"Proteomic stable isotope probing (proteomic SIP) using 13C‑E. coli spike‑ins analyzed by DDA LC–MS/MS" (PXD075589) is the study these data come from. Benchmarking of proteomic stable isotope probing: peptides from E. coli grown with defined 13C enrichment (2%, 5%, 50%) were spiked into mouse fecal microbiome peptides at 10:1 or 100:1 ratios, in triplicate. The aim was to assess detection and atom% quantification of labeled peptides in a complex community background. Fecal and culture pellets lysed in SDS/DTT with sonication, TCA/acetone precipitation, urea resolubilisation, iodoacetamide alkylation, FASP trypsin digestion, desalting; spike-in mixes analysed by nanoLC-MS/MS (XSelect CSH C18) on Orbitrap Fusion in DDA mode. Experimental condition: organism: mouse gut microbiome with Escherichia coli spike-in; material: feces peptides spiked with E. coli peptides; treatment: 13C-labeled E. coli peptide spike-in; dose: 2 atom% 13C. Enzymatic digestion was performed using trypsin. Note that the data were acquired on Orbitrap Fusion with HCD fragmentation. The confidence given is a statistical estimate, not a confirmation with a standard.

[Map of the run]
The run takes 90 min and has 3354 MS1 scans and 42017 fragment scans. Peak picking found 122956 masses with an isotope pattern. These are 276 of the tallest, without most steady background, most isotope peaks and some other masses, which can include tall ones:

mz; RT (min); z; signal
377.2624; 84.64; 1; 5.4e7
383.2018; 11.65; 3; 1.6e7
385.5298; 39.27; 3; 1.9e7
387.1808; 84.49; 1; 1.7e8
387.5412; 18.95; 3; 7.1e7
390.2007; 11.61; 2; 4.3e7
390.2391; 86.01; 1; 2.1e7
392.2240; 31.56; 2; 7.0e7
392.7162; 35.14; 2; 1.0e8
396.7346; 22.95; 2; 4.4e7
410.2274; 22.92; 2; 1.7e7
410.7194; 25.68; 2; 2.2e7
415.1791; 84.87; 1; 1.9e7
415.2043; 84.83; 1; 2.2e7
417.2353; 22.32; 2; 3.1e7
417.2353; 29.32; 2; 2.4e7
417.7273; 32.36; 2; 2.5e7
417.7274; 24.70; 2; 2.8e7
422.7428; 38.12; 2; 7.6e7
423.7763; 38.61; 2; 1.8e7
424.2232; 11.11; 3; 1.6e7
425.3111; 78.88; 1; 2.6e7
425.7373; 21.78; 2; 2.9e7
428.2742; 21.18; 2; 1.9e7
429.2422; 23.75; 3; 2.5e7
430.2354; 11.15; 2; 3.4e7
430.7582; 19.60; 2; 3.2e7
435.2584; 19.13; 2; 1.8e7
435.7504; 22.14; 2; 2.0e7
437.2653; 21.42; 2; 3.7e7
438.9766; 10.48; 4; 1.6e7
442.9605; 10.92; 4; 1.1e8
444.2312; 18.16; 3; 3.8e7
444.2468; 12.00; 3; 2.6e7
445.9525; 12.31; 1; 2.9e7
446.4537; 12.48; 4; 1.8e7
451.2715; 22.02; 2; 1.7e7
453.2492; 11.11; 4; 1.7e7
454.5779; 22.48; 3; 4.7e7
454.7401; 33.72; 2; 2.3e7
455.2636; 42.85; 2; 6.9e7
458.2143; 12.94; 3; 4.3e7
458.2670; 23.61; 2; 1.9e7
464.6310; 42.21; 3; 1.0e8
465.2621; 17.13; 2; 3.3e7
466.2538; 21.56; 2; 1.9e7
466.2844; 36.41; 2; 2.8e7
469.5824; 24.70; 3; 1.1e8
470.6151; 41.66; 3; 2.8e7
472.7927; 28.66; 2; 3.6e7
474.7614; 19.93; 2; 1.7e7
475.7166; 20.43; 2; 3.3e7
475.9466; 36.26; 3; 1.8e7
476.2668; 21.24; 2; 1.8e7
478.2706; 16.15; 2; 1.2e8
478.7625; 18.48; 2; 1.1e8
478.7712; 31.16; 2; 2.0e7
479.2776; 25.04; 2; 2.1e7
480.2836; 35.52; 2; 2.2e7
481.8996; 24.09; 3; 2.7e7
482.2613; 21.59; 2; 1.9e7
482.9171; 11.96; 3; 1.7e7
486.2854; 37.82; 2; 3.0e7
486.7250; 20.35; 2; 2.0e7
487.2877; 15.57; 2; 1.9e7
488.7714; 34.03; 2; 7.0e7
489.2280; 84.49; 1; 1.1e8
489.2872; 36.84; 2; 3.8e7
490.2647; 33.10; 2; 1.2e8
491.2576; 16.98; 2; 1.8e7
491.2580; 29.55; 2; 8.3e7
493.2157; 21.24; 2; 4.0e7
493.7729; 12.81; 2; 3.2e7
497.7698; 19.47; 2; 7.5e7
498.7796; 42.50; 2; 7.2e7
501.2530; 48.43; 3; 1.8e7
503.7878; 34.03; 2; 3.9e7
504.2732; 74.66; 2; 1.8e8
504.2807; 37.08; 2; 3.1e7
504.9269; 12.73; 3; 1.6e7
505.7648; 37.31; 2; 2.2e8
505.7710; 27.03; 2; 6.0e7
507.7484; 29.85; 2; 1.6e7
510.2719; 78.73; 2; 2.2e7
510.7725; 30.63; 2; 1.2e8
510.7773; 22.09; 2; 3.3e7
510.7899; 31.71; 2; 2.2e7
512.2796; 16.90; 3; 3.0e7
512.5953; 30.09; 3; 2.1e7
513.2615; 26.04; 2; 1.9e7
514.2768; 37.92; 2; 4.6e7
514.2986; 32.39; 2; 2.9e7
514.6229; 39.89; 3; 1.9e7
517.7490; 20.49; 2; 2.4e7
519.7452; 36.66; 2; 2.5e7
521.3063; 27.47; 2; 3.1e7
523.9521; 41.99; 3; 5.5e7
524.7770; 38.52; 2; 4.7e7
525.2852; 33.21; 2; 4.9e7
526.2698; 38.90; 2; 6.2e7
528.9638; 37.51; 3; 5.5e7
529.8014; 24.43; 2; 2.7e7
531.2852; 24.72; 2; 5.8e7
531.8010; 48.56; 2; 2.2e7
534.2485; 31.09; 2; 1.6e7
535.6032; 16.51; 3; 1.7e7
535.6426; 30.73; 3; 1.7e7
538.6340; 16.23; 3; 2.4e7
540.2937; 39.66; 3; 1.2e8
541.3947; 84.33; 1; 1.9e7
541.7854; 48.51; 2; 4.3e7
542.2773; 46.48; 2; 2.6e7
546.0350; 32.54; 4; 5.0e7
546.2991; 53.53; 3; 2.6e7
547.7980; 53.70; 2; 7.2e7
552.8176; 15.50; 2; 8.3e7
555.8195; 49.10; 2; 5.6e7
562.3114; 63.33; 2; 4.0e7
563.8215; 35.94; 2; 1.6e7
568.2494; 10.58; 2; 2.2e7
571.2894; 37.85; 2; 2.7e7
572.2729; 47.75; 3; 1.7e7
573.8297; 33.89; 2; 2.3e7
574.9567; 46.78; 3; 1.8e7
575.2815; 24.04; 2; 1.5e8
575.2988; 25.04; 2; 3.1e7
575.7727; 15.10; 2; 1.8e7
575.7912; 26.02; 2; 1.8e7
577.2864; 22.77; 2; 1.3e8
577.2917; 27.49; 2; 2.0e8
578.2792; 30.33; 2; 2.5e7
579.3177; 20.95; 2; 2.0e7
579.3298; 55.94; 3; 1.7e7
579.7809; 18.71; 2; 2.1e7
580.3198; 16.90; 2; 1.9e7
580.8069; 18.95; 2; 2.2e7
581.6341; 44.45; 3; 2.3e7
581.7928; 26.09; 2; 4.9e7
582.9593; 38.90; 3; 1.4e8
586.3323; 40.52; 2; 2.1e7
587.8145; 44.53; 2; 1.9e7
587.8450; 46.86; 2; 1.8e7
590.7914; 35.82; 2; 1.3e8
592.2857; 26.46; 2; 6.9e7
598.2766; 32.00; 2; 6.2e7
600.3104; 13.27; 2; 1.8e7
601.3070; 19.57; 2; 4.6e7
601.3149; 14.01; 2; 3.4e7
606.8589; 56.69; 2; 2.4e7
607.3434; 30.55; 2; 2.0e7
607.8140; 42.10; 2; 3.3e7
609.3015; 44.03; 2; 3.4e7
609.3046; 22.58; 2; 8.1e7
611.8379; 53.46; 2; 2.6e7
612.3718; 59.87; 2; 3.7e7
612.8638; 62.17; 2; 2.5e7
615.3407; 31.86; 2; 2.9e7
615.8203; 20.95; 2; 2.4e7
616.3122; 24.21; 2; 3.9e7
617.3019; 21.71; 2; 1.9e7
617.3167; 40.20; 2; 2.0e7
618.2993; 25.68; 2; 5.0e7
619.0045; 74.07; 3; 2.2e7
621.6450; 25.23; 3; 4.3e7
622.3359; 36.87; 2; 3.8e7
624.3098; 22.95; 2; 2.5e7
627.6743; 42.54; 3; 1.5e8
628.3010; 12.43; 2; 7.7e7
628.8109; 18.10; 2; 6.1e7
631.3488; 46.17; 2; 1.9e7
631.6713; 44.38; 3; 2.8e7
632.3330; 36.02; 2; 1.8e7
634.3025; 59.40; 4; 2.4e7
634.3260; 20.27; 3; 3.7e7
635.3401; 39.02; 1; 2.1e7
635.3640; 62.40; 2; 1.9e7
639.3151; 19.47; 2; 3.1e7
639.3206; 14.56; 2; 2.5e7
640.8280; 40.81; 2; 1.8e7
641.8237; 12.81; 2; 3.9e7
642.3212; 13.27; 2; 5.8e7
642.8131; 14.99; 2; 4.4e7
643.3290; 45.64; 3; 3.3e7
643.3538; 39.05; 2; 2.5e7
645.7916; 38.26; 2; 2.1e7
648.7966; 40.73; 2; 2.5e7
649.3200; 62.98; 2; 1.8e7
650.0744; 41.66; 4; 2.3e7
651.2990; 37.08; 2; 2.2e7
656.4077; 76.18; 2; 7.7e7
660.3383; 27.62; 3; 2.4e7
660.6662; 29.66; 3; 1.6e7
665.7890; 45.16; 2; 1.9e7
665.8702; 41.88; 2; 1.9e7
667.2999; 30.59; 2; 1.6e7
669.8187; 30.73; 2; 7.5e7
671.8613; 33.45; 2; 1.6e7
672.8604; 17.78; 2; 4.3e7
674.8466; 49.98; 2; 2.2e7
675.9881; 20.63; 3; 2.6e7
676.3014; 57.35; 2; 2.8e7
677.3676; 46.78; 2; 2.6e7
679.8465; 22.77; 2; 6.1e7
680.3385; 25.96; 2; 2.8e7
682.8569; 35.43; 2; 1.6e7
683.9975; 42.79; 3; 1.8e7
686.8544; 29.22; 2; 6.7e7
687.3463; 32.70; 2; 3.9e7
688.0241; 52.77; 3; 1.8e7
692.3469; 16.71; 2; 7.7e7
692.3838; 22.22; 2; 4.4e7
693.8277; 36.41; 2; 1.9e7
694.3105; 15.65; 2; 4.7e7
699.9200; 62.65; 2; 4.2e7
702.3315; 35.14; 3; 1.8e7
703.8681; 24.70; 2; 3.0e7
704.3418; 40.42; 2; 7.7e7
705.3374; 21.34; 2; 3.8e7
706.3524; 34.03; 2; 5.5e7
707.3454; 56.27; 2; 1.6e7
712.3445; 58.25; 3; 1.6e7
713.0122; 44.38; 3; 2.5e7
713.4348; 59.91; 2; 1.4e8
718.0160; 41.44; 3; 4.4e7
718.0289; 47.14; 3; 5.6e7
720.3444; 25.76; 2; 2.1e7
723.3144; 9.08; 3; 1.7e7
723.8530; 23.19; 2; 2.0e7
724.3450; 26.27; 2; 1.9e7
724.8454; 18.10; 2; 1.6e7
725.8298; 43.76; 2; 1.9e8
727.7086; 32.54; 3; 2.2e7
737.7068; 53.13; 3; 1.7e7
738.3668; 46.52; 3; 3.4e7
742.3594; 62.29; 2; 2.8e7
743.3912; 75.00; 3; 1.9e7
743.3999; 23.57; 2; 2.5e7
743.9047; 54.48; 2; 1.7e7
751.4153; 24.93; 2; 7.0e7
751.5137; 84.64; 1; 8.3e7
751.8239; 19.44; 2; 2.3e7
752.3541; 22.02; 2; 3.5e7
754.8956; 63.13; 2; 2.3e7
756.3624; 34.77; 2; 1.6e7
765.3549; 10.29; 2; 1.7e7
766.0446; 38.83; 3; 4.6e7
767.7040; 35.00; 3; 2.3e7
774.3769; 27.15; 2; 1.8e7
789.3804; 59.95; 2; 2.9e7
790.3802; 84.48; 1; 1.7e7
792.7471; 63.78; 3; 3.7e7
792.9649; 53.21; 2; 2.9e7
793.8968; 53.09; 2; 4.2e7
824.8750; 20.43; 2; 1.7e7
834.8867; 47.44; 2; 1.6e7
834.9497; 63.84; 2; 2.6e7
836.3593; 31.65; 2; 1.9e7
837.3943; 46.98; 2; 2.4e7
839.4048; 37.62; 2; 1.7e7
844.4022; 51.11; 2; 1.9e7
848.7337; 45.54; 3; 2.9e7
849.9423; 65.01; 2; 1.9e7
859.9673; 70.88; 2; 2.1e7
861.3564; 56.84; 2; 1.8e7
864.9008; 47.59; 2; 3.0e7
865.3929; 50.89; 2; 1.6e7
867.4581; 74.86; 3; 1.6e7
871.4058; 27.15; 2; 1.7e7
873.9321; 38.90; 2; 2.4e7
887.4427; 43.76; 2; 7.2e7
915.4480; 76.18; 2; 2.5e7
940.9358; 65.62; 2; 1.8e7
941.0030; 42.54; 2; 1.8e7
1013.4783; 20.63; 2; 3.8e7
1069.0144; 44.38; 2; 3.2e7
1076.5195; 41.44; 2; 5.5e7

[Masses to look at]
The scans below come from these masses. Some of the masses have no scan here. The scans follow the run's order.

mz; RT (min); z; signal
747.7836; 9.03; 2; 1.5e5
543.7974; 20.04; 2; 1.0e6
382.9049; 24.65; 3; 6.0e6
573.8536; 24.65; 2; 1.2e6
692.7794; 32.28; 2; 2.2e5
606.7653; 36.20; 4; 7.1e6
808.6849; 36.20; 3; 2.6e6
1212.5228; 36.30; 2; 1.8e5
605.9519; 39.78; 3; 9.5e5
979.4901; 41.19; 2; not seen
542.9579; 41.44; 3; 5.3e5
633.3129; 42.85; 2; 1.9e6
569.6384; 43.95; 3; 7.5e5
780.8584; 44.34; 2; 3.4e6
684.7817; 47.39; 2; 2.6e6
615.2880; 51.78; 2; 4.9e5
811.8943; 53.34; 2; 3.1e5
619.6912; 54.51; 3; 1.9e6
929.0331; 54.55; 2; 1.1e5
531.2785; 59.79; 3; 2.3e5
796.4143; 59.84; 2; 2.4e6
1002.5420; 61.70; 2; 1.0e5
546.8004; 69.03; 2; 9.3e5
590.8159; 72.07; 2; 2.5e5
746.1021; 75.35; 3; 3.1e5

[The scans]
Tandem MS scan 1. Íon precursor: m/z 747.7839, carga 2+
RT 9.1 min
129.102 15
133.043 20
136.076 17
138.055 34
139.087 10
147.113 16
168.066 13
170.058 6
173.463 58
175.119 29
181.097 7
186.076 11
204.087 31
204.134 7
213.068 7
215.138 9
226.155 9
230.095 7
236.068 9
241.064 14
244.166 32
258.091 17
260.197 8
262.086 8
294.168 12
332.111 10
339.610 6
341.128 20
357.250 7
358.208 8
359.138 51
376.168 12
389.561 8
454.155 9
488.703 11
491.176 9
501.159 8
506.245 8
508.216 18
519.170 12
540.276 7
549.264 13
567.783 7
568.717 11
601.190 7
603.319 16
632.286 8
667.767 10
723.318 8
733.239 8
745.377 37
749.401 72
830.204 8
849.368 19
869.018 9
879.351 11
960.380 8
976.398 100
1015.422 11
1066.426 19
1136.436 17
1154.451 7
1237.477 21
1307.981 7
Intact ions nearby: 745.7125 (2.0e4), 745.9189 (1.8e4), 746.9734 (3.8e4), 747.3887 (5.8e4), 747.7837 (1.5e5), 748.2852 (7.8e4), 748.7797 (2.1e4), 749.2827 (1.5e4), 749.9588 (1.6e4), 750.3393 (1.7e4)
Ion assignments: 147.113 (y1+), 244.166 (y2+), 358.208 (y3+), 632.286 (y5+), 879.351 (y7+), 976.398 (y8+), 488.703 (y8++), 1136.436 (y9+), 568.717 (y9++), 1237.477 (y10+), 667.767 (y11++), 258.091 (b2+), 359.138 (b3+), 519.170 (b4+), 129.102 (y1-H2O+), 226.155 (y2-H2O+), 341.128 (b3-H2O+), 501.159 (b4-H2O+), 133.043 (a1+), 230.095 (a2+), 491.176 (a4+), 733.239 (int. PSC(+57.02)NC(+57.02)N)
Peptide call: C(+57.02)PTC(+57.02)PSC(+57.02)NC(+57.02)NPK
Estimated probability: 99%

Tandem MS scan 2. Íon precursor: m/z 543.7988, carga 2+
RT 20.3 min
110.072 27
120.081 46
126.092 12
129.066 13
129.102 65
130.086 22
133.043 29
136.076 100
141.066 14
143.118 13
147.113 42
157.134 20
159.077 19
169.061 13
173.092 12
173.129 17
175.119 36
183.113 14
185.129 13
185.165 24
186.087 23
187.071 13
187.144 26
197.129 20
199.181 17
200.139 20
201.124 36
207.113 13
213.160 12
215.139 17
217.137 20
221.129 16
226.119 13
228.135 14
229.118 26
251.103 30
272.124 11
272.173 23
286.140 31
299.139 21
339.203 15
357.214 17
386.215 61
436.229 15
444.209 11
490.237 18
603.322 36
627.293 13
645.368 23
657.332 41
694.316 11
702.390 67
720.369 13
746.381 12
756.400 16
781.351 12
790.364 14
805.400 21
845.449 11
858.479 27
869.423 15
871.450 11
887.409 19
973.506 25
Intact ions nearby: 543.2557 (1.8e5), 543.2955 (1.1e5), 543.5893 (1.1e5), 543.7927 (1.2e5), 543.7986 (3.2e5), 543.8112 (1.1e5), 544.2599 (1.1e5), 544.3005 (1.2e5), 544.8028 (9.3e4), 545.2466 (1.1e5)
Ion assignments: 175.119 (y1+), 490.237 (y4+), 603.322 (y5+), 702.390 (y6+), 858.479 (y8+), 973.506 (y9+), 229.118 (b2+), 286.140 (b3+), 201.124 (a2+), 272.124 (int. DGV)
Peptide call: IDGVVINSNR
Estimated probability: 95%

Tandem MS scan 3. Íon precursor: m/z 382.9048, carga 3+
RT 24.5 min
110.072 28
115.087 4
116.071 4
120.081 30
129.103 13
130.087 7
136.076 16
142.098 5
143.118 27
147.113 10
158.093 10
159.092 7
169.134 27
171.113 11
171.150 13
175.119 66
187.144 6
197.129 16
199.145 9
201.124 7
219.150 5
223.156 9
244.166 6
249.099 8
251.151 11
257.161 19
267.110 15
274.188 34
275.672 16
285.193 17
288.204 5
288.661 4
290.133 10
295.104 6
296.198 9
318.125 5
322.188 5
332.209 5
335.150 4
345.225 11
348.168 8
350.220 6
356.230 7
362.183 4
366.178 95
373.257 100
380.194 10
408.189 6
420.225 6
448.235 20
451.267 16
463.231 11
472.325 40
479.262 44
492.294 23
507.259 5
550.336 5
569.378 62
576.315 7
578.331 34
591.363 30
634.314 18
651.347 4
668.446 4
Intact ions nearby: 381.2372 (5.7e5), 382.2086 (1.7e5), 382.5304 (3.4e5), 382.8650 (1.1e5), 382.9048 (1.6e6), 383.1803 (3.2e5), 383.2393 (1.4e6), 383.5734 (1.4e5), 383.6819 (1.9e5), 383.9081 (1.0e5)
Ion assignments: 175.119 (y1+), 274.188 (y2+), 373.257 (y3+), 472.325 (y4+), 569.378 (y5+), 285.193 (y5++), 668.446 (y6+), 366.178 (b3+), 479.262 (b4+), 578.331 (b5+), 158.093 (y1-NH3+), 257.161 (y2-NH3+), 356.230 (y3-NH3+), 348.168 (b3-H2O+), 201.124 (a2+), 451.267 (a4+), 550.336 (a5+), 169.134 (int. VP-CO), 171.150 (int. VV-CO), 197.129 (int. VP), 199.145 (int. VV), 223.156 (int. HI-CO), 249.099 (int. EH-H2O), 251.151 (int. HI), 267.110 (int. EH), 296.198 (int. VPV), 350.220 (int. HIV), 362.183 (int. EHI-H2O), 380.194 (int. EHI), 110.072 (immonium H)
Peptide call: VEHIVPVVVR
Estimated probability: 99%

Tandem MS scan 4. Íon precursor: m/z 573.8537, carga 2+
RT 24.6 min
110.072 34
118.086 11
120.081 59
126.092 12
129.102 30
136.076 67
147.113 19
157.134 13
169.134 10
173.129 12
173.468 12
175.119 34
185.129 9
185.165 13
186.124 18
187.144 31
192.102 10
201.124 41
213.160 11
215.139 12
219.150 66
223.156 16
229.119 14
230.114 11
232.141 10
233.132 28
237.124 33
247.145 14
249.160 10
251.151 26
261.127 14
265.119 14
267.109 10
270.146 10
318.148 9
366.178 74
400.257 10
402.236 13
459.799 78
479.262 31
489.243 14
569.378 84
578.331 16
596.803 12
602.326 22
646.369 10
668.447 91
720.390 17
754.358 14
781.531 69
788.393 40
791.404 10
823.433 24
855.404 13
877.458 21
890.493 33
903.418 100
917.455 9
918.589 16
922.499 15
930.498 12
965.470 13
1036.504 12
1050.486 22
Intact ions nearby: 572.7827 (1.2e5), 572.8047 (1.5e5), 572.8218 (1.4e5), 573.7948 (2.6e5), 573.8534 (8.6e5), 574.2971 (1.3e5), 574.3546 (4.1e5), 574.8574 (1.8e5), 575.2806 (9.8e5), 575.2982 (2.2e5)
Same neutral mass as scan 3, at another charge and at about the same time. The peaks in common include that scan's b3+, b4+, b5+, y1+, y5+ and y6+.
Ion assignments: 175.119 (y1+), 569.378 (y5+), 668.447 (y6+), 781.531 (y7+), 918.589 (y8+), 459.799 (y8++), 229.119 (b2+), 366.178 (b3+), 479.262 (b4+), 578.331 (b5+), 201.124 (a2+), 110.072 (immonium H)
Peptide call: VEHIVPVVVR
Estimated probability: 99%

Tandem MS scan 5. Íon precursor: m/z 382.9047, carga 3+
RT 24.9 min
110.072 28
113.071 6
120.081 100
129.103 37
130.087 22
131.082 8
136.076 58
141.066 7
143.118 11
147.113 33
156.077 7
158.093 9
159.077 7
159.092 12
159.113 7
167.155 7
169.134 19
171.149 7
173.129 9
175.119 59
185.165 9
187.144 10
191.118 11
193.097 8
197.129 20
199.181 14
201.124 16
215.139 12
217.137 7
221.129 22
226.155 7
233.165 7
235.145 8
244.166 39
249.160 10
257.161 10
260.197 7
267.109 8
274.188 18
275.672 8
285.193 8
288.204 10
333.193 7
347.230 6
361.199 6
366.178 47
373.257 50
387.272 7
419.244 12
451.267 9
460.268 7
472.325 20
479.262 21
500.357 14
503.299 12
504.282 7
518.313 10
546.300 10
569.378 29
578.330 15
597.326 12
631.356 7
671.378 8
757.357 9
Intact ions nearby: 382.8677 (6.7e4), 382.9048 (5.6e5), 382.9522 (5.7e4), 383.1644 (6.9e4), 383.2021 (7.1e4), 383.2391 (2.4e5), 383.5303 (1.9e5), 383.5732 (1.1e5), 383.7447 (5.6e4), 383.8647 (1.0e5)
The same precursor as scan 3 and at about the same time. Shared peaks include that scan's b4+, b5+, y1+, y2+, y3+, y4+, y5+ and y5++.
Ion assignments: 175.119 (y1+), 274.188 (y2+), 373.257 (y3+), 472.325 (y4+), 569.378 (y5+), 285.193 (y5++), 366.178 (b3+), 479.262 (b4+), 578.330 (b5+), 158.093 (y1-NH3+), 257.161 (y2-NH3+), 201.124 (a2+), 451.267 (a4+), 110.072 (immonium H)
Peptide call: VEHIVPVVVR
Estimated probability: 99%

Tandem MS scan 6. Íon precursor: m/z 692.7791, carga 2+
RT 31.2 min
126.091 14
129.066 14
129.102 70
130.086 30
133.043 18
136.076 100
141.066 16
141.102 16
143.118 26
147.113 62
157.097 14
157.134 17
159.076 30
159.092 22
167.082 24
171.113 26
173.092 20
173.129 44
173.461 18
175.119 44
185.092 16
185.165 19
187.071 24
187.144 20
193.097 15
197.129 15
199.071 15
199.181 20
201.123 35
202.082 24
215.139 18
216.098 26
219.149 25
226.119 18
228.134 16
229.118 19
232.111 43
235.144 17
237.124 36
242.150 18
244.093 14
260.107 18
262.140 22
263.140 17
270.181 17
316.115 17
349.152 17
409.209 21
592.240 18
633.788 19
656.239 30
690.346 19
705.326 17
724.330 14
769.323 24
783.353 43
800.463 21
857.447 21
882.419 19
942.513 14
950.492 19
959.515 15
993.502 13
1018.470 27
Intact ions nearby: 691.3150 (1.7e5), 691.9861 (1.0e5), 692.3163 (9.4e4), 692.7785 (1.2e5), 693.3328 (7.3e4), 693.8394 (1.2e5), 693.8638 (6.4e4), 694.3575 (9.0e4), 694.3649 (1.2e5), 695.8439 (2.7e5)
Ion assignments: 147.113 (y1+), 656.239 (y5+), 769.323 (y6+), 187.071 (b2+), 316.115 (b3+), 129.102 (y1-H2O+), 130.086 (y1-NH3+), 592.240 (y5-CH4SO+), 705.326 (y6-CH4SO+), 159.076 (a2+), 133.043 (immonium C(cam)), 159.092 (immonium W)
Peptide call: GEENWLSDM(+15.99)C(+57.02)K
Estimated probability: 98%

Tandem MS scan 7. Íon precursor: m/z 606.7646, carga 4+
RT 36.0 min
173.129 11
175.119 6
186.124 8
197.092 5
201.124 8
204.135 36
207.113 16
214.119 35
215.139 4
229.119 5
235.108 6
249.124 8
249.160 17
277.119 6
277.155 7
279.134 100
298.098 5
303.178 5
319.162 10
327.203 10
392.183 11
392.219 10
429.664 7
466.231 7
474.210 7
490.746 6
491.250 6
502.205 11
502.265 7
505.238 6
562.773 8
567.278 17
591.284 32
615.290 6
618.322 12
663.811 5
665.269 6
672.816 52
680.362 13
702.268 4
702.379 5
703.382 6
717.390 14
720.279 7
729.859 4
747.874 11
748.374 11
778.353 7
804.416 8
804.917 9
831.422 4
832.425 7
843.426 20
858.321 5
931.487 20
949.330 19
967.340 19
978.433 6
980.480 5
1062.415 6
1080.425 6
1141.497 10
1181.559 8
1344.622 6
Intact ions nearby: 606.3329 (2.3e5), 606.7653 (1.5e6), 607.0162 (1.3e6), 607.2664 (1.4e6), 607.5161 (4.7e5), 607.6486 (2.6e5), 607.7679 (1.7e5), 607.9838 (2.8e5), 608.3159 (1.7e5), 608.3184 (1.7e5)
Ion assignments: 204.135 (y2+), 319.162 (y3+), 466.231 (y4+), 567.278 (y5+), 680.362 (y6+), 843.426 (y7+), 980.480 (y8+), 490.746 (y8++), 562.773 (y10++), 1181.559 (y11+), 591.284 (y11++), 1344.622 (y12+), 672.816 (y12++), 235.108 (b2+), 720.279 (b6+), 967.340 (b8+), 1080.425 (b9+), 186.124 (y2-H2O+), 663.811 (y12-H2O++), 702.268 (b6-H2O+), 949.330 (b8-H2O+), 1062.415 (b9-H2O+), 207.113 (a2+), 173.129 (int. SI-CO), 201.124 (int. SI), 215.139 (int. IT), 249.124 (int. TF), 249.160 (int. IY-CO), 277.155 (int. IY), 298.098 (int. C(+57.02)H), 491.250 (y8++ iso1)
Peptide call: YAC(+57.02)HSTC(+57.02)SIYGSGHYITFDGK
Estimated probability: 99%

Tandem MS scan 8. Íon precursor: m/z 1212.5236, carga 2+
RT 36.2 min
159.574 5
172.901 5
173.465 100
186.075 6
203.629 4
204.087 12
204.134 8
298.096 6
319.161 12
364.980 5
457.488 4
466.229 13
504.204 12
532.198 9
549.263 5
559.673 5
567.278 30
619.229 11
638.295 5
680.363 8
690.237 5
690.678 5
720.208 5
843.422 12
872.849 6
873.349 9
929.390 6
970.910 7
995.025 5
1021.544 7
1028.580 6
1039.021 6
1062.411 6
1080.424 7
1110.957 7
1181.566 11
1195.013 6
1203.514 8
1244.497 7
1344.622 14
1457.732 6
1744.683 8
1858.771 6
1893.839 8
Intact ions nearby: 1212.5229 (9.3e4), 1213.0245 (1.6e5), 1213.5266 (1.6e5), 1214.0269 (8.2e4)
The same neutral mass as scan 7, in a different charge state and at about the same time. Recurring here: that scan's y2+, y3+, y4+, y5+, y6+, y7+, y11+ and y12+.
Ion assignments: 204.134 (y2+), 319.161 (y3+), 466.229 (y4+), 567.278 (y5+), 680.363 (y6+), 843.422 (y7+), 1181.566 (y11+), 1344.622 (y12+), 532.198 (b4+), 619.229 (b5+), 1080.424 (b9+), 1744.683 (b15+), 872.849 (b15++), 929.390 (b16++), 1110.957 (b19++), 549.263 (y5-H2O+), 1062.411 (b9-H2O+), 970.910 (b17-H2O++), 504.204 (a4+), 1203.514 (prec-H2O++), 298.096 (int. C(+57.02)H), 873.349 (b15++ iso1)
Peptide call: YAC(+57.02)HSTC(+57.02)SIYGSGHYITFDGK
Estimated probability: 99%

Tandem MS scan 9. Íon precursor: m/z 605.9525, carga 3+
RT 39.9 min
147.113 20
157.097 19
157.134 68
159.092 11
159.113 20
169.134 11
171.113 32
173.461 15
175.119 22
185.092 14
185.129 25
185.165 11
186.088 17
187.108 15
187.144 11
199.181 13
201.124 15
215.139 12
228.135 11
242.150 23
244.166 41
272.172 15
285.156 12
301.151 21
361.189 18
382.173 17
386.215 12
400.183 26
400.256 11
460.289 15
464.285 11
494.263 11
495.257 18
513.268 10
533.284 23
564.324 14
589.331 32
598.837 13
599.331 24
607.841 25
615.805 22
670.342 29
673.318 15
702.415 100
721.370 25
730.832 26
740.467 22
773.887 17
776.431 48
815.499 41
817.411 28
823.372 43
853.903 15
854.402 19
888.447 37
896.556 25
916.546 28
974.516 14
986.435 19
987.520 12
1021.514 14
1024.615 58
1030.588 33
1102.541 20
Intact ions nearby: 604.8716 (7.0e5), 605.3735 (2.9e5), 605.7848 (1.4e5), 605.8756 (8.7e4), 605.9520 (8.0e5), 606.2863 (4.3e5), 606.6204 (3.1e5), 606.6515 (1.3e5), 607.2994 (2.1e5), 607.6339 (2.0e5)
Ion assignments: 175.119 (y1+), 272.172 (y2+), 386.215 (y3+), 533.284 (y4+), 670.342 (y5+), 817.411 (y6+), 888.447 (y7+), 987.520 (y8+), 494.263 (y8++), 1102.541 (y9+), 615.805 (y11++), 673.318 (y12++), 730.832 (y13++), 823.372 (y15++), 171.113 (b2+), 228.135 (b3+), 285.156 (int. VGQ), 400.183 (int. VGQD)
Peptide call: AVGQDDGADVAFHFNPR
Estimated probability: 99%

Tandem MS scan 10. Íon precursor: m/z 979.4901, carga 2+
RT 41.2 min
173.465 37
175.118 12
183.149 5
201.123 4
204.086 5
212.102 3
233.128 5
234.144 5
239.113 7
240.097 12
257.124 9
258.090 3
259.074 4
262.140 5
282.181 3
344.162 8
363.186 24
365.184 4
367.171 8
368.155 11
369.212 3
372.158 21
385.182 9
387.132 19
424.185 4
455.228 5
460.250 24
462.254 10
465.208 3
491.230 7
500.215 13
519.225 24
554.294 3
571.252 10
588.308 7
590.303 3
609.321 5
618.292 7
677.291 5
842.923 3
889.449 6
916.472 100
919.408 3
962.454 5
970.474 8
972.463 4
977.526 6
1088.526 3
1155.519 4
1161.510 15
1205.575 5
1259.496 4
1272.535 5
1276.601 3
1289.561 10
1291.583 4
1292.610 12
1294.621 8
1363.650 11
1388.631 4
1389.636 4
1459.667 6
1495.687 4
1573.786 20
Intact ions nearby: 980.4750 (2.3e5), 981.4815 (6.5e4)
Ion assignments: 175.118 (y1+), 460.250 (y4+), 588.308 (y5+), 1205.575 (y10+), 1292.610 (y11+), 1363.650 (y12+), 1573.786 (y14+), 257.124 (b2+), 385.182 (b3+), 842.923 (y15-NH3++), 239.113 (b2-H2O+), 240.097 (b2-NH3+), 367.171 (b3-H2O+), 368.155 (b3-NH3+), 465.208 (b4-NH3+), 970.474 (prec-H2O++), 282.181 (int. PLA), 369.212 (int. PLAS)
Peptide call: QQQPLASFQNEVQPSTR
Estimated probability: 99%

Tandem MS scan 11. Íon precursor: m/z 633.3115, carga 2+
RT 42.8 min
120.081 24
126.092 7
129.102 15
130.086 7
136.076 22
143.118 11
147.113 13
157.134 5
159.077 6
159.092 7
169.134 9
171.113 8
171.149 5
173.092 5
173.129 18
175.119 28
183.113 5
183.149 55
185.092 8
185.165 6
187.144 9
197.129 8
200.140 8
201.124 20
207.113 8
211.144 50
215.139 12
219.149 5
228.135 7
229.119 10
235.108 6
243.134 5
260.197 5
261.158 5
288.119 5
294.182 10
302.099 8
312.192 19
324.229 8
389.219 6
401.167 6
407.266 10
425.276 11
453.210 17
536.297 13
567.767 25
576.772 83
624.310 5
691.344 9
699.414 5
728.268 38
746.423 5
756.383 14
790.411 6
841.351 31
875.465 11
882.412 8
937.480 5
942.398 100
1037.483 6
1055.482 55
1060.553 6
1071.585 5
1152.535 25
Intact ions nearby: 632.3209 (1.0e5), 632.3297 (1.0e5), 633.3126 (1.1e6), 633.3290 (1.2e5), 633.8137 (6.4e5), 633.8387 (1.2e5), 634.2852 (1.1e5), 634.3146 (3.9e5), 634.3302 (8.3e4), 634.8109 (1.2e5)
Ion assignments: 175.119 (y1+), 453.210 (y3+), 728.268 (y5+), 841.351 (y6+), 942.398 (y7+), 1055.482 (y8+), 1152.535 (y9+), 576.772 (y9++), 211.144 (b2+), 324.229 (b3+), 425.276 (b4+), 1037.483 (y8-H2O+), 567.767 (y9-H2O++), 407.266 (b4-H2O+), 183.149 (a2+), 624.310 (prec-H2O++), 187.144 (int. LT-CO), 197.129 (int. LT-H2O), 215.139 (int. LT), 294.182 (int. PLT-H2O), 312.192 (int. PLT), 136.076 (immonium Y)
Peptide call: IPLTIC(+57.02)DYDR
Estimated probability: 99%

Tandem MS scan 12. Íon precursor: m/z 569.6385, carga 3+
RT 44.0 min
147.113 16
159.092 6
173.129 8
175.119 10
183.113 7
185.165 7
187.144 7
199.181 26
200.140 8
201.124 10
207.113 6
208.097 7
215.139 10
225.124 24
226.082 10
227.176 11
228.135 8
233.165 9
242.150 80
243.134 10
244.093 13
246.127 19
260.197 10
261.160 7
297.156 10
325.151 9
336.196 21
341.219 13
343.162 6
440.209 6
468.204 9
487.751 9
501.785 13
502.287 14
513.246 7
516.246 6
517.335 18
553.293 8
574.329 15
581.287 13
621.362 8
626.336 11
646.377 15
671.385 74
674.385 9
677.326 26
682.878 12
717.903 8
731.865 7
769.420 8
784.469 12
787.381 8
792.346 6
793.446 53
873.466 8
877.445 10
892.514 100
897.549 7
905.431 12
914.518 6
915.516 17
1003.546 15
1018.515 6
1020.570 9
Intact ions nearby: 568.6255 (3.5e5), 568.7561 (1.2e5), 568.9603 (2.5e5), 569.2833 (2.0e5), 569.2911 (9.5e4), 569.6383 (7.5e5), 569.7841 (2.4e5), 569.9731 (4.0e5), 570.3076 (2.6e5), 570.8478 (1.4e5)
Ion assignments: 175.119 (y1+), 574.329 (y6+), 671.385 (y7+), 336.196 (y7++), 784.469 (y8+), 897.549 (y9+), 626.336 (y12++), 682.878 (y13++), 244.093 (b2+), 343.162 (b3+), 226.082 (b2-H2O+), 325.151 (b3-H2O+), 792.346 (b7-H2O+), 905.431 (b8-H2O+), 1018.515 (b9-H2O+), 468.204 (int. IC(+57.02)GH)
Peptide call: ENVIC(+57.02)GHLIPAGTGLR
Estimated probability: 99%

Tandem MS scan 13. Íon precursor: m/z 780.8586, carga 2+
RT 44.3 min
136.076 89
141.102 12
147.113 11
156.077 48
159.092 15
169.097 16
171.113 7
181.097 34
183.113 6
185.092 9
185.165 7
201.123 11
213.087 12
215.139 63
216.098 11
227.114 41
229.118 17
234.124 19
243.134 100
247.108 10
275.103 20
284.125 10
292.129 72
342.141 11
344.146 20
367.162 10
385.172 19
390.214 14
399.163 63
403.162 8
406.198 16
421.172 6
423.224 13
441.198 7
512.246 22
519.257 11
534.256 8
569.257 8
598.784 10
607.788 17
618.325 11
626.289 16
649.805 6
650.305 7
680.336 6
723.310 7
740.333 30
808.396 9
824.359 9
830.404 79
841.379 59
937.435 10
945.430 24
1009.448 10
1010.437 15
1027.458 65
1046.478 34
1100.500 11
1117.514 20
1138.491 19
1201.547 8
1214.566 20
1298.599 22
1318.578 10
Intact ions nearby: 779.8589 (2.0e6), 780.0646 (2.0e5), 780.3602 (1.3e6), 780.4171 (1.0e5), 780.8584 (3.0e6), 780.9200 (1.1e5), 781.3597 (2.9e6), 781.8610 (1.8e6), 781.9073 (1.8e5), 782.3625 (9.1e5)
Ion assignments: 156.077 (y1+), 227.114 (y2+), 342.141 (y3+), 399.163 (y4+), 512.246 (y5+), 626.289 (y6+), 740.333 (y7+), 841.379 (y8+), 1027.458 (y9+), 1318.578 (y11+), 243.134 (b2+), 406.198 (b3+), 534.256 (b4+), 723.310 (y7-NH3+), 824.359 (y8-NH3+), 1009.448 (y9-H2O+), 1010.437 (y9-NH3+), 1138.491 (y10-NH3+), 569.257 (y10-H2O++), 215.139 (a2+), 171.113 (int. IG), 216.098 (int. TN), 292.129 (int. YQ), 403.162 (int. EYQ-H2O), 421.172 (int. EYQ), 136.076 (immonium Y), 159.092 (immonium W)
Peptide call: LEYQWTNNIGDAH
Estimated probability: 99%

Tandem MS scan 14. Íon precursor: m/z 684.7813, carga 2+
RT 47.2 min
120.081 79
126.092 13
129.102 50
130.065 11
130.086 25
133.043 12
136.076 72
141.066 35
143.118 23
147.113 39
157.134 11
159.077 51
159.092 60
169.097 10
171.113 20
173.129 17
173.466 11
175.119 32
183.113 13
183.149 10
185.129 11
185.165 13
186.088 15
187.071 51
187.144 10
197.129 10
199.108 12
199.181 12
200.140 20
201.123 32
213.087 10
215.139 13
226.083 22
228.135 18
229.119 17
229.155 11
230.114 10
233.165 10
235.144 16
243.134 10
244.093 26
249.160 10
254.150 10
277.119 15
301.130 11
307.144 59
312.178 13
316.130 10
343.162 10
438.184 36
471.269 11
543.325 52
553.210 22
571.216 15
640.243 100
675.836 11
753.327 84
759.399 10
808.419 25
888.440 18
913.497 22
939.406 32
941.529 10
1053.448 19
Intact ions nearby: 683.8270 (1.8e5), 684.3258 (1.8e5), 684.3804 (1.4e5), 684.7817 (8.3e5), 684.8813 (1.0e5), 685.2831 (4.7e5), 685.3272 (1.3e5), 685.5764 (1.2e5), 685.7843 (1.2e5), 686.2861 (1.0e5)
Compared with scan 6, this peptide measures about 16.00 Da lighter. The peaks in common include that scan's b2+ and y1+. Shifted by that mass: that scan's y5+ to 640.243, y6+ to 753.327.
Ion assignments: 147.113 (y1+), 307.144 (y2+), 438.184 (y3+), 553.210 (y4+), 640.243 (y5+), 753.327 (y6+), 939.406 (y7+), 1053.448 (y8+), 187.071 (b2+), 129.102 (y1-H2O+), 130.086 (y1-NH3+), 159.077 (a2+), 133.043 (immonium C(cam)), 159.092 (immonium W)
Peptide call: GEENWLSDMC(+57.02)K
Estimated probability: 99%

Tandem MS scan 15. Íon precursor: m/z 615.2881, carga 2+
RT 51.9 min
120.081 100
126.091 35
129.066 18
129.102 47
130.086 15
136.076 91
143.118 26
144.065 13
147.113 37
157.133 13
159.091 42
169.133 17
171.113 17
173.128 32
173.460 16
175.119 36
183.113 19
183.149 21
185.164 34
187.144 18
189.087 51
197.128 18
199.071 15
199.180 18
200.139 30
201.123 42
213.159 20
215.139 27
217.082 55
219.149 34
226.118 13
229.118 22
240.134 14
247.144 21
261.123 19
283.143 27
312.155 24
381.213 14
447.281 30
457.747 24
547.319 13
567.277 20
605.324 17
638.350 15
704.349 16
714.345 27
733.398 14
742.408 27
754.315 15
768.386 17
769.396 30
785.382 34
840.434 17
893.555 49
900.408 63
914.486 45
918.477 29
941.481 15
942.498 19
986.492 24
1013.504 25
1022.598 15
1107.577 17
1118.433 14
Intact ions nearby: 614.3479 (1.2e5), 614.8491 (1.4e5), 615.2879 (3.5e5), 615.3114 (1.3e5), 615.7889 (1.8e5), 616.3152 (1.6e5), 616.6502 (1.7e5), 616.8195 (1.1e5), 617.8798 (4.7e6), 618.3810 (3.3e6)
Ion assignments: 147.113 (y1+), 381.213 (y3+), 567.277 (y5+), 714.345 (y6+), 785.382 (y7+), 900.408 (y8+), 217.082 (b2+), 129.102 (y1-H2O+), 130.086 (y1-NH3+), 200.139 (y2-H2O+), 201.123 (y2-NH3+), 199.071 (b2-H2O+), 312.155 (b3-H2O+), 189.087 (a2+), 120.081 (immonium F), 136.076 (immonium Y)
Peptide call: DTLDAFADYAK
Estimated probability: 99%

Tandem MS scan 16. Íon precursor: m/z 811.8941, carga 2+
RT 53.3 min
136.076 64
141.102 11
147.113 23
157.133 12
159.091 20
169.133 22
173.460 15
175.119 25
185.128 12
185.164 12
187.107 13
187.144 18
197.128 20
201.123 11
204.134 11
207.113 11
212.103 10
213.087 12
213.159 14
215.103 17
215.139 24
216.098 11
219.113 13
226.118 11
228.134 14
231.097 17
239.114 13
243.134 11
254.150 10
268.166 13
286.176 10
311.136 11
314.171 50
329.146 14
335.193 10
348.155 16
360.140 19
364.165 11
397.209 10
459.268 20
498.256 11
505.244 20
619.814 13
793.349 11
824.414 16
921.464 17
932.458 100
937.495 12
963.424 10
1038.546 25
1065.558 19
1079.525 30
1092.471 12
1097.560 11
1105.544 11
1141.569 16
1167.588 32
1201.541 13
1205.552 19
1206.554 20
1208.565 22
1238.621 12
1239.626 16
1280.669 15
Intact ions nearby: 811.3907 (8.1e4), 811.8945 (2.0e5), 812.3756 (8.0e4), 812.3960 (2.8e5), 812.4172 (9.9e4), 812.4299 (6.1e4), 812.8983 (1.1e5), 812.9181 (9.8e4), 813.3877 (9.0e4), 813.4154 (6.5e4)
Ion assignments: 175.119 (y1+), 459.268 (y4+), 932.458 (y8+), 1079.525 (y9+), 1208.565 (y10+), 185.128 (b2+), 286.176 (b3+), 268.166 (b3-H2O+), 397.209 (b4-H2O+), 157.133 (a2+), 360.140 (int. TEE)
Peptide call: LATEEFPNFDVGQR
Estimated probability: 99%

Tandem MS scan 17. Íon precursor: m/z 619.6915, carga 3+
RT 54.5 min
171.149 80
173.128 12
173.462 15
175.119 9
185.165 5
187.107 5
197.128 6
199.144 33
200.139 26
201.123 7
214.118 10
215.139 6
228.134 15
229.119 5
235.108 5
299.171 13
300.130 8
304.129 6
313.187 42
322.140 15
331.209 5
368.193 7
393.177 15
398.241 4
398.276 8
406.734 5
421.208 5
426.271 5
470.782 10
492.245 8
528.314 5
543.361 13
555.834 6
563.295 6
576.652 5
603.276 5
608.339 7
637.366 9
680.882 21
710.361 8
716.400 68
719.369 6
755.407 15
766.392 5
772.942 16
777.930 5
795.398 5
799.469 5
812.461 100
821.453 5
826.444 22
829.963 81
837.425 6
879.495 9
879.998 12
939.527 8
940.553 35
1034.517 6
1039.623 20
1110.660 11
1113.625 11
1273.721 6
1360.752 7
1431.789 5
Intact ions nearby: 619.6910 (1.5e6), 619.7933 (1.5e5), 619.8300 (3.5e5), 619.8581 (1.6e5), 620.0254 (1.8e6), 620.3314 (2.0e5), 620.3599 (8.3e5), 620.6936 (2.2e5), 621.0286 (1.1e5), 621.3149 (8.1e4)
Ion assignments: 175.119 (y1+), 331.209 (y3+), 543.361 (y5+), 812.461 (y8+), 406.734 (y8++), 940.553 (y9+), 470.782 (y9++), 1039.623 (y10+), 1110.660 (y11+), 555.834 (y11++), 1273.721 (y12+), 637.366 (y12++), 1360.752 (y13+), 680.882 (y13++), 1431.789 (y14+), 716.400 (y14++), 772.942 (y15++), 829.963 (y16++), 879.495 (y17++), 199.144 (b2+), 313.187 (b3+), 426.271 (b4+), 821.453 (y16-NH3++), 171.149 (a2+), 398.276 (a4+), 200.139 (int. NI-CO), 214.118 (int. VN), 228.134 (int. NI), 235.108 (int. YA), 299.171 (int. NIA), 304.129 (int. ASY-H2O), 322.140 (int. ASY), 393.177 (int. ASYA), 398.241 (int. VNIA), 421.208 (int. SYAV), 879.998 (y17++ iso1)
Peptide call: VVNIASYAVKPGDVIGVR
Estimated probability: 99%
Likely co-fragmented peptide: GNQLAFGSFGIK (2+, m/z 619.83): 300.130 (b3+), 608.339 (y6+), 755.407 (y7+), 826.444 (y8+), 939.527 (y9+)

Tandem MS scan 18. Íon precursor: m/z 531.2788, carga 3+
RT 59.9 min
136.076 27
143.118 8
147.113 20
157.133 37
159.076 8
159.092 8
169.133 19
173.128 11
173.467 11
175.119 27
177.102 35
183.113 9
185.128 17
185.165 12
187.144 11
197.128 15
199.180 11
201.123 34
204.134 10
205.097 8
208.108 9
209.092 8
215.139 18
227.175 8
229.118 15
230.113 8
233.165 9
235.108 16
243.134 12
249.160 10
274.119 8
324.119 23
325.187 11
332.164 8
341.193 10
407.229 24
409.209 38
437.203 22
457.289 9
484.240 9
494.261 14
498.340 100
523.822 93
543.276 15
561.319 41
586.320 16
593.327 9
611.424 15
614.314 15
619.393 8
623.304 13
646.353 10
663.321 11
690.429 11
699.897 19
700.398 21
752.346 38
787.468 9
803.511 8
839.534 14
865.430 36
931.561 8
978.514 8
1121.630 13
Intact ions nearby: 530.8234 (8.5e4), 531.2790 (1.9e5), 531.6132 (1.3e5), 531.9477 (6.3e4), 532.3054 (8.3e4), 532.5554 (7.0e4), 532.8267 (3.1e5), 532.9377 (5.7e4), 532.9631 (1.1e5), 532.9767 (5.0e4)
Ion assignments: 147.113 (y1+), 407.229 (y3+), 494.261 (y4+), 623.304 (y5+), 752.346 (y6+), 865.430 (y7+), 978.514 (y8+), 185.128 (b2+), 543.276 (b6+), 614.314 (b7+), 157.133 (a2+), 586.320 (a7+), 230.113 (int. SAA), 136.076 (immonium Y)
Peptide call: ALESAAALLEESPYK
Estimated probability: 99%

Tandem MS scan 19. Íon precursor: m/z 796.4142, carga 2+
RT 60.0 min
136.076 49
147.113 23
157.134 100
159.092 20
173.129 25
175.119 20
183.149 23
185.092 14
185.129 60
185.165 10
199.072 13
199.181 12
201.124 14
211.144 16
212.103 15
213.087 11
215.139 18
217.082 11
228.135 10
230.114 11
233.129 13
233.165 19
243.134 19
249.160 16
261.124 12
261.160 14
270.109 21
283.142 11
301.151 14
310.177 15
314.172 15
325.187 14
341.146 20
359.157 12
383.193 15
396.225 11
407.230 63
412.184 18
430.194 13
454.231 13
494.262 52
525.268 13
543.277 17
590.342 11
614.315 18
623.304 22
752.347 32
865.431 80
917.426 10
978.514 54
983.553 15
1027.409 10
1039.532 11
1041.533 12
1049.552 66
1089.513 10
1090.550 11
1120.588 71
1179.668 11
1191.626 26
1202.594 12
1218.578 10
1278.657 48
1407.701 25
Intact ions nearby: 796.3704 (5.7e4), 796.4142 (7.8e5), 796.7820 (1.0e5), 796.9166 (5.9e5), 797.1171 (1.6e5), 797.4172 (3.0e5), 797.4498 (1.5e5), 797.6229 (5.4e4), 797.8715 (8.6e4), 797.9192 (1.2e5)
The same neutral mass as scan 18, at another charge and at about the same time. Shared peaks include that scan's b7+, y1+, y3+, y4+, y5+, y6+, y7+ and y8+.
Ion assignments: 147.113 (y1+), 310.177 (y2+), 407.230 (y3+), 494.262 (y4+), 623.304 (y5+), 752.347 (y6+), 865.431 (y7+), 978.514 (y8+), 1049.552 (y9+), 1120.588 (y10+), 1191.626 (y11+), 1278.657 (y12+), 1407.701 (y13+), 185.129 (b2+), 314.172 (b3+), 543.277 (b6+), 614.315 (b7+), 383.193 (b4-H2O+), 454.231 (b5-H2O+), 525.268 (b6-H2O+), 157.134 (a2+), 185.092 (int. SP), 199.072 (int. ES-H2O), 212.103 (int. SAA-H2O), 215.139 (int. LE-CO), 217.082 (int. ES), 230.114 (int. SAA), 233.129 (int. PY-CO), 243.134 (int. LE), 261.124 (int. PY), 301.151 (int. SAAA), 359.157 (int. ESAA), 136.076 (immonium Y)
Peptide call: ALESAAALLEESPYK
Estimated probability: 99%

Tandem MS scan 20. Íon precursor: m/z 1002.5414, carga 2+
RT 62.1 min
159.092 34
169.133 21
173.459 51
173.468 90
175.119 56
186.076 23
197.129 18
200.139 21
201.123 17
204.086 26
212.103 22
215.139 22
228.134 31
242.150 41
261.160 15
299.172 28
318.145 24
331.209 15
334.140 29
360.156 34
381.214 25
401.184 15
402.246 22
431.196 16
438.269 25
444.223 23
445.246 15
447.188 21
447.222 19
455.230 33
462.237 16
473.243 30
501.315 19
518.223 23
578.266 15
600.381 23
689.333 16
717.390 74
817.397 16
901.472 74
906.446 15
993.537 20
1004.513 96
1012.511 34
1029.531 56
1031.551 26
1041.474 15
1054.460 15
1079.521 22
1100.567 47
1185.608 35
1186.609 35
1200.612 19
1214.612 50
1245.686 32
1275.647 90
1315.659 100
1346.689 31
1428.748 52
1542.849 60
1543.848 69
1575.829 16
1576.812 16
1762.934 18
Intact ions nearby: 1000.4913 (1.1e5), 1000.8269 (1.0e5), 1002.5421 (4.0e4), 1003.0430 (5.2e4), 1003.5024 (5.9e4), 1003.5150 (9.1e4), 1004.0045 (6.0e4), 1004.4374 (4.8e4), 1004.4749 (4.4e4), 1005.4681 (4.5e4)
Ion assignments: 175.119 (y1+), 717.390 (y7+), 1031.551 (y10+), 1245.686 (y12+), 1542.849 (y15+), 1762.934 (y17+), 242.150 (b2+), 299.172 (b3+), 462.237 (b4+), 444.223 (b4-H2O+), 993.537 (prec-H2O++), 318.145 (int. GYP), 1543.848 (y15+ iso1)
Peptide call: QLGYPSLTITNVPGSTLSR
Estimated probability: 90%

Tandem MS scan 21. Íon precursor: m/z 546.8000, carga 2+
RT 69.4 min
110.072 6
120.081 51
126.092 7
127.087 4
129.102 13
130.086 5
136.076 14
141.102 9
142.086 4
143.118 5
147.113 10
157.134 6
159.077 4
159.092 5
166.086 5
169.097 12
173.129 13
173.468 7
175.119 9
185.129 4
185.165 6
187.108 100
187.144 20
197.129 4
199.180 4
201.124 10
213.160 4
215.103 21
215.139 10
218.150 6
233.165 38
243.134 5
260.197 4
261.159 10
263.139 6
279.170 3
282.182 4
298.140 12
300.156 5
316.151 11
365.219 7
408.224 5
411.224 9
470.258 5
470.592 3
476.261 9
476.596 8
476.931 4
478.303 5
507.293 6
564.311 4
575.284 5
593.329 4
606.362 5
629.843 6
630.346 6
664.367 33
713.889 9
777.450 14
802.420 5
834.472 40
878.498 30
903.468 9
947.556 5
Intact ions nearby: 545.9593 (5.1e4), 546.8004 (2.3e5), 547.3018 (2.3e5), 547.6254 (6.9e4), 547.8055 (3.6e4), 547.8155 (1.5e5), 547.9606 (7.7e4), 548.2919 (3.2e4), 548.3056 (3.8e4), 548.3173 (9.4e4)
Ion assignments: 147.113 (y1+), 218.150 (y2+), 365.219 (y3+), 478.303 (y4+), 593.329 (y5+), 664.367 (y6+), 777.450 (y7+), 878.498 (y8+), 215.103 (b2+), 316.151 (b3+), 129.102 (y1-H2O+), 130.086 (y1-NH3+), 201.124 (y2-NH3+), 298.140 (b3-H2O+), 411.224 (b4-H2O+), 187.108 (a2+), 157.134 (int. IA-CO), 185.129 (int. IA), 187.144 (int. TI-CO), 197.129 (int. TI-H2O), 215.139 (int. TI), 233.165 (int. LF-CO), 261.159 (int. LF), 300.156 (int. IAD), 120.081 (immonium F)
Peptide call: DVTIADLFAK
Estimated probability: 99%

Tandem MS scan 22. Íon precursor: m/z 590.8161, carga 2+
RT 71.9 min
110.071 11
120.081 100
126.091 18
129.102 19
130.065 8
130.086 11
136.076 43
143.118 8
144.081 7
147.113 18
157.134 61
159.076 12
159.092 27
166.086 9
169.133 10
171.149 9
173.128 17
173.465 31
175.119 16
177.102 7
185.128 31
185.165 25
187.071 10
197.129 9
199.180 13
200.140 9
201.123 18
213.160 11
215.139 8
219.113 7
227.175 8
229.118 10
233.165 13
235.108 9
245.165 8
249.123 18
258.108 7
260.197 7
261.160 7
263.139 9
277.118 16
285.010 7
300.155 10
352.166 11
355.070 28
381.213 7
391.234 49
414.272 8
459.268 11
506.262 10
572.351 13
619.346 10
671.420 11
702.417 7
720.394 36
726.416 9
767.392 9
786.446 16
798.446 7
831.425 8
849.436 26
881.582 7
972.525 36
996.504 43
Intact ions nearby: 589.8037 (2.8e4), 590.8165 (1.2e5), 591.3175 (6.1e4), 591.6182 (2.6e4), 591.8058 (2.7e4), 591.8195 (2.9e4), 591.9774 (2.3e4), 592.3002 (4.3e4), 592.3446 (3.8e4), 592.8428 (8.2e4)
Ion assignments: 147.113 (y1+), 391.234 (y3+), 506.262 (y4+), 619.346 (y5+), 720.394 (y6+), 849.436 (y7+), 996.504 (y8+), 185.128 (b2+), 129.102 (y1-H2O+), 130.086 (y1-NH3+), 831.425 (y7-H2O+), 157.134 (a2+), 120.081 (immonium F)
Peptide call: ALFETLDPFK
Estimated probability: 99%

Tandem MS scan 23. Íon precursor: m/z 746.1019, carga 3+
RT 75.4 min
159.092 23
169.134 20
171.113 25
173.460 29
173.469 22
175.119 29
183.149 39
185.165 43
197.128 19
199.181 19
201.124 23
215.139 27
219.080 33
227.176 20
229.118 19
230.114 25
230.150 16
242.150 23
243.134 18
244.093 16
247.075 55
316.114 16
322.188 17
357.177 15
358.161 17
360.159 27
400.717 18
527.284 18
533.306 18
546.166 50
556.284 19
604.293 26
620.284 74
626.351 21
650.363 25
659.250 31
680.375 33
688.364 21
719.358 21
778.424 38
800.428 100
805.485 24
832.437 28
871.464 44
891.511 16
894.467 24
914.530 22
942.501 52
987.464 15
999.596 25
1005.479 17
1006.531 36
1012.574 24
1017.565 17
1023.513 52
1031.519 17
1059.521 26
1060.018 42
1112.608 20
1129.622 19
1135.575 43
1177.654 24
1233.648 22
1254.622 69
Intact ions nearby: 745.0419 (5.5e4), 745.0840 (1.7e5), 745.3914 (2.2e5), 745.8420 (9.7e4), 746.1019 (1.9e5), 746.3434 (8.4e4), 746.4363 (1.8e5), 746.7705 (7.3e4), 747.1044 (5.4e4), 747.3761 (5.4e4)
Ion assignments: 175.119 (y1+), 999.596 (y9+), 805.485 (y15++), 1012.574 (y19++), 680.375 (b7-H2O+), 185.165 (a2+)
Peptide call: VLDEAVAELALITGQKPVITR
Estimated probability: 60%
Lower-ranked matches: something else, probability 40%

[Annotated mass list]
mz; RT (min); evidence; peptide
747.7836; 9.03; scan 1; C(+57.02)PTC(+57.02)PSC(+57.02)NC(+57.02)NPK
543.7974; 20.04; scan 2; IDGVVINSNR
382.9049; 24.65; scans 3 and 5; VEHIVPVVVR
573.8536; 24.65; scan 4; VEHIVPVVVR
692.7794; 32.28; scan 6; GEENWLSDM(+15.99)C(+57.02)K
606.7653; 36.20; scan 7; YAC(+57.02)HSTC(+57.02)SIYGSGHYITFDGK
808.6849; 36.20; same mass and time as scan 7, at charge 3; YAC(+57.02)HSTC(+57.02)SIYGSGHYITFDGK
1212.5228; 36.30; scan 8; YAC(+57.02)HSTC(+57.02)SIYGSGHYITFDGK
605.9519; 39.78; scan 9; AVGQDDGADVAFHFNPR
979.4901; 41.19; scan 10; QQQPLASFQNEVQPSTR
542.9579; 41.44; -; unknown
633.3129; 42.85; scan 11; IPLTIC(+57.02)DYDR
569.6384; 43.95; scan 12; ENVIC(+57.02)GHLIPAGTGLR
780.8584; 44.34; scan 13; LEYQWTNNIGDAH
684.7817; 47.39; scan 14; GEENWLSDMC(+57.02)K
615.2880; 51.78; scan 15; DTLDAFADYAK
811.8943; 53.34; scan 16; LATEEFPNFDVGQR
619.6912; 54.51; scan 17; VVNIASYAVKPGDVIGVR
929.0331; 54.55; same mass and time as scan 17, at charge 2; VVNIASYAVKPGDVIGVR
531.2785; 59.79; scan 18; ALESAAALLEESPYK
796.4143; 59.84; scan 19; ALESAAALLEESPYK
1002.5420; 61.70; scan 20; QLGYPSLTITNVPGSTLSR
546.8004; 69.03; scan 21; DVTIADLFAK
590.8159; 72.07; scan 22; ALFETLDPFK
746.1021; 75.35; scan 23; VLDEAVAELALITGQKPVITR (uncertain)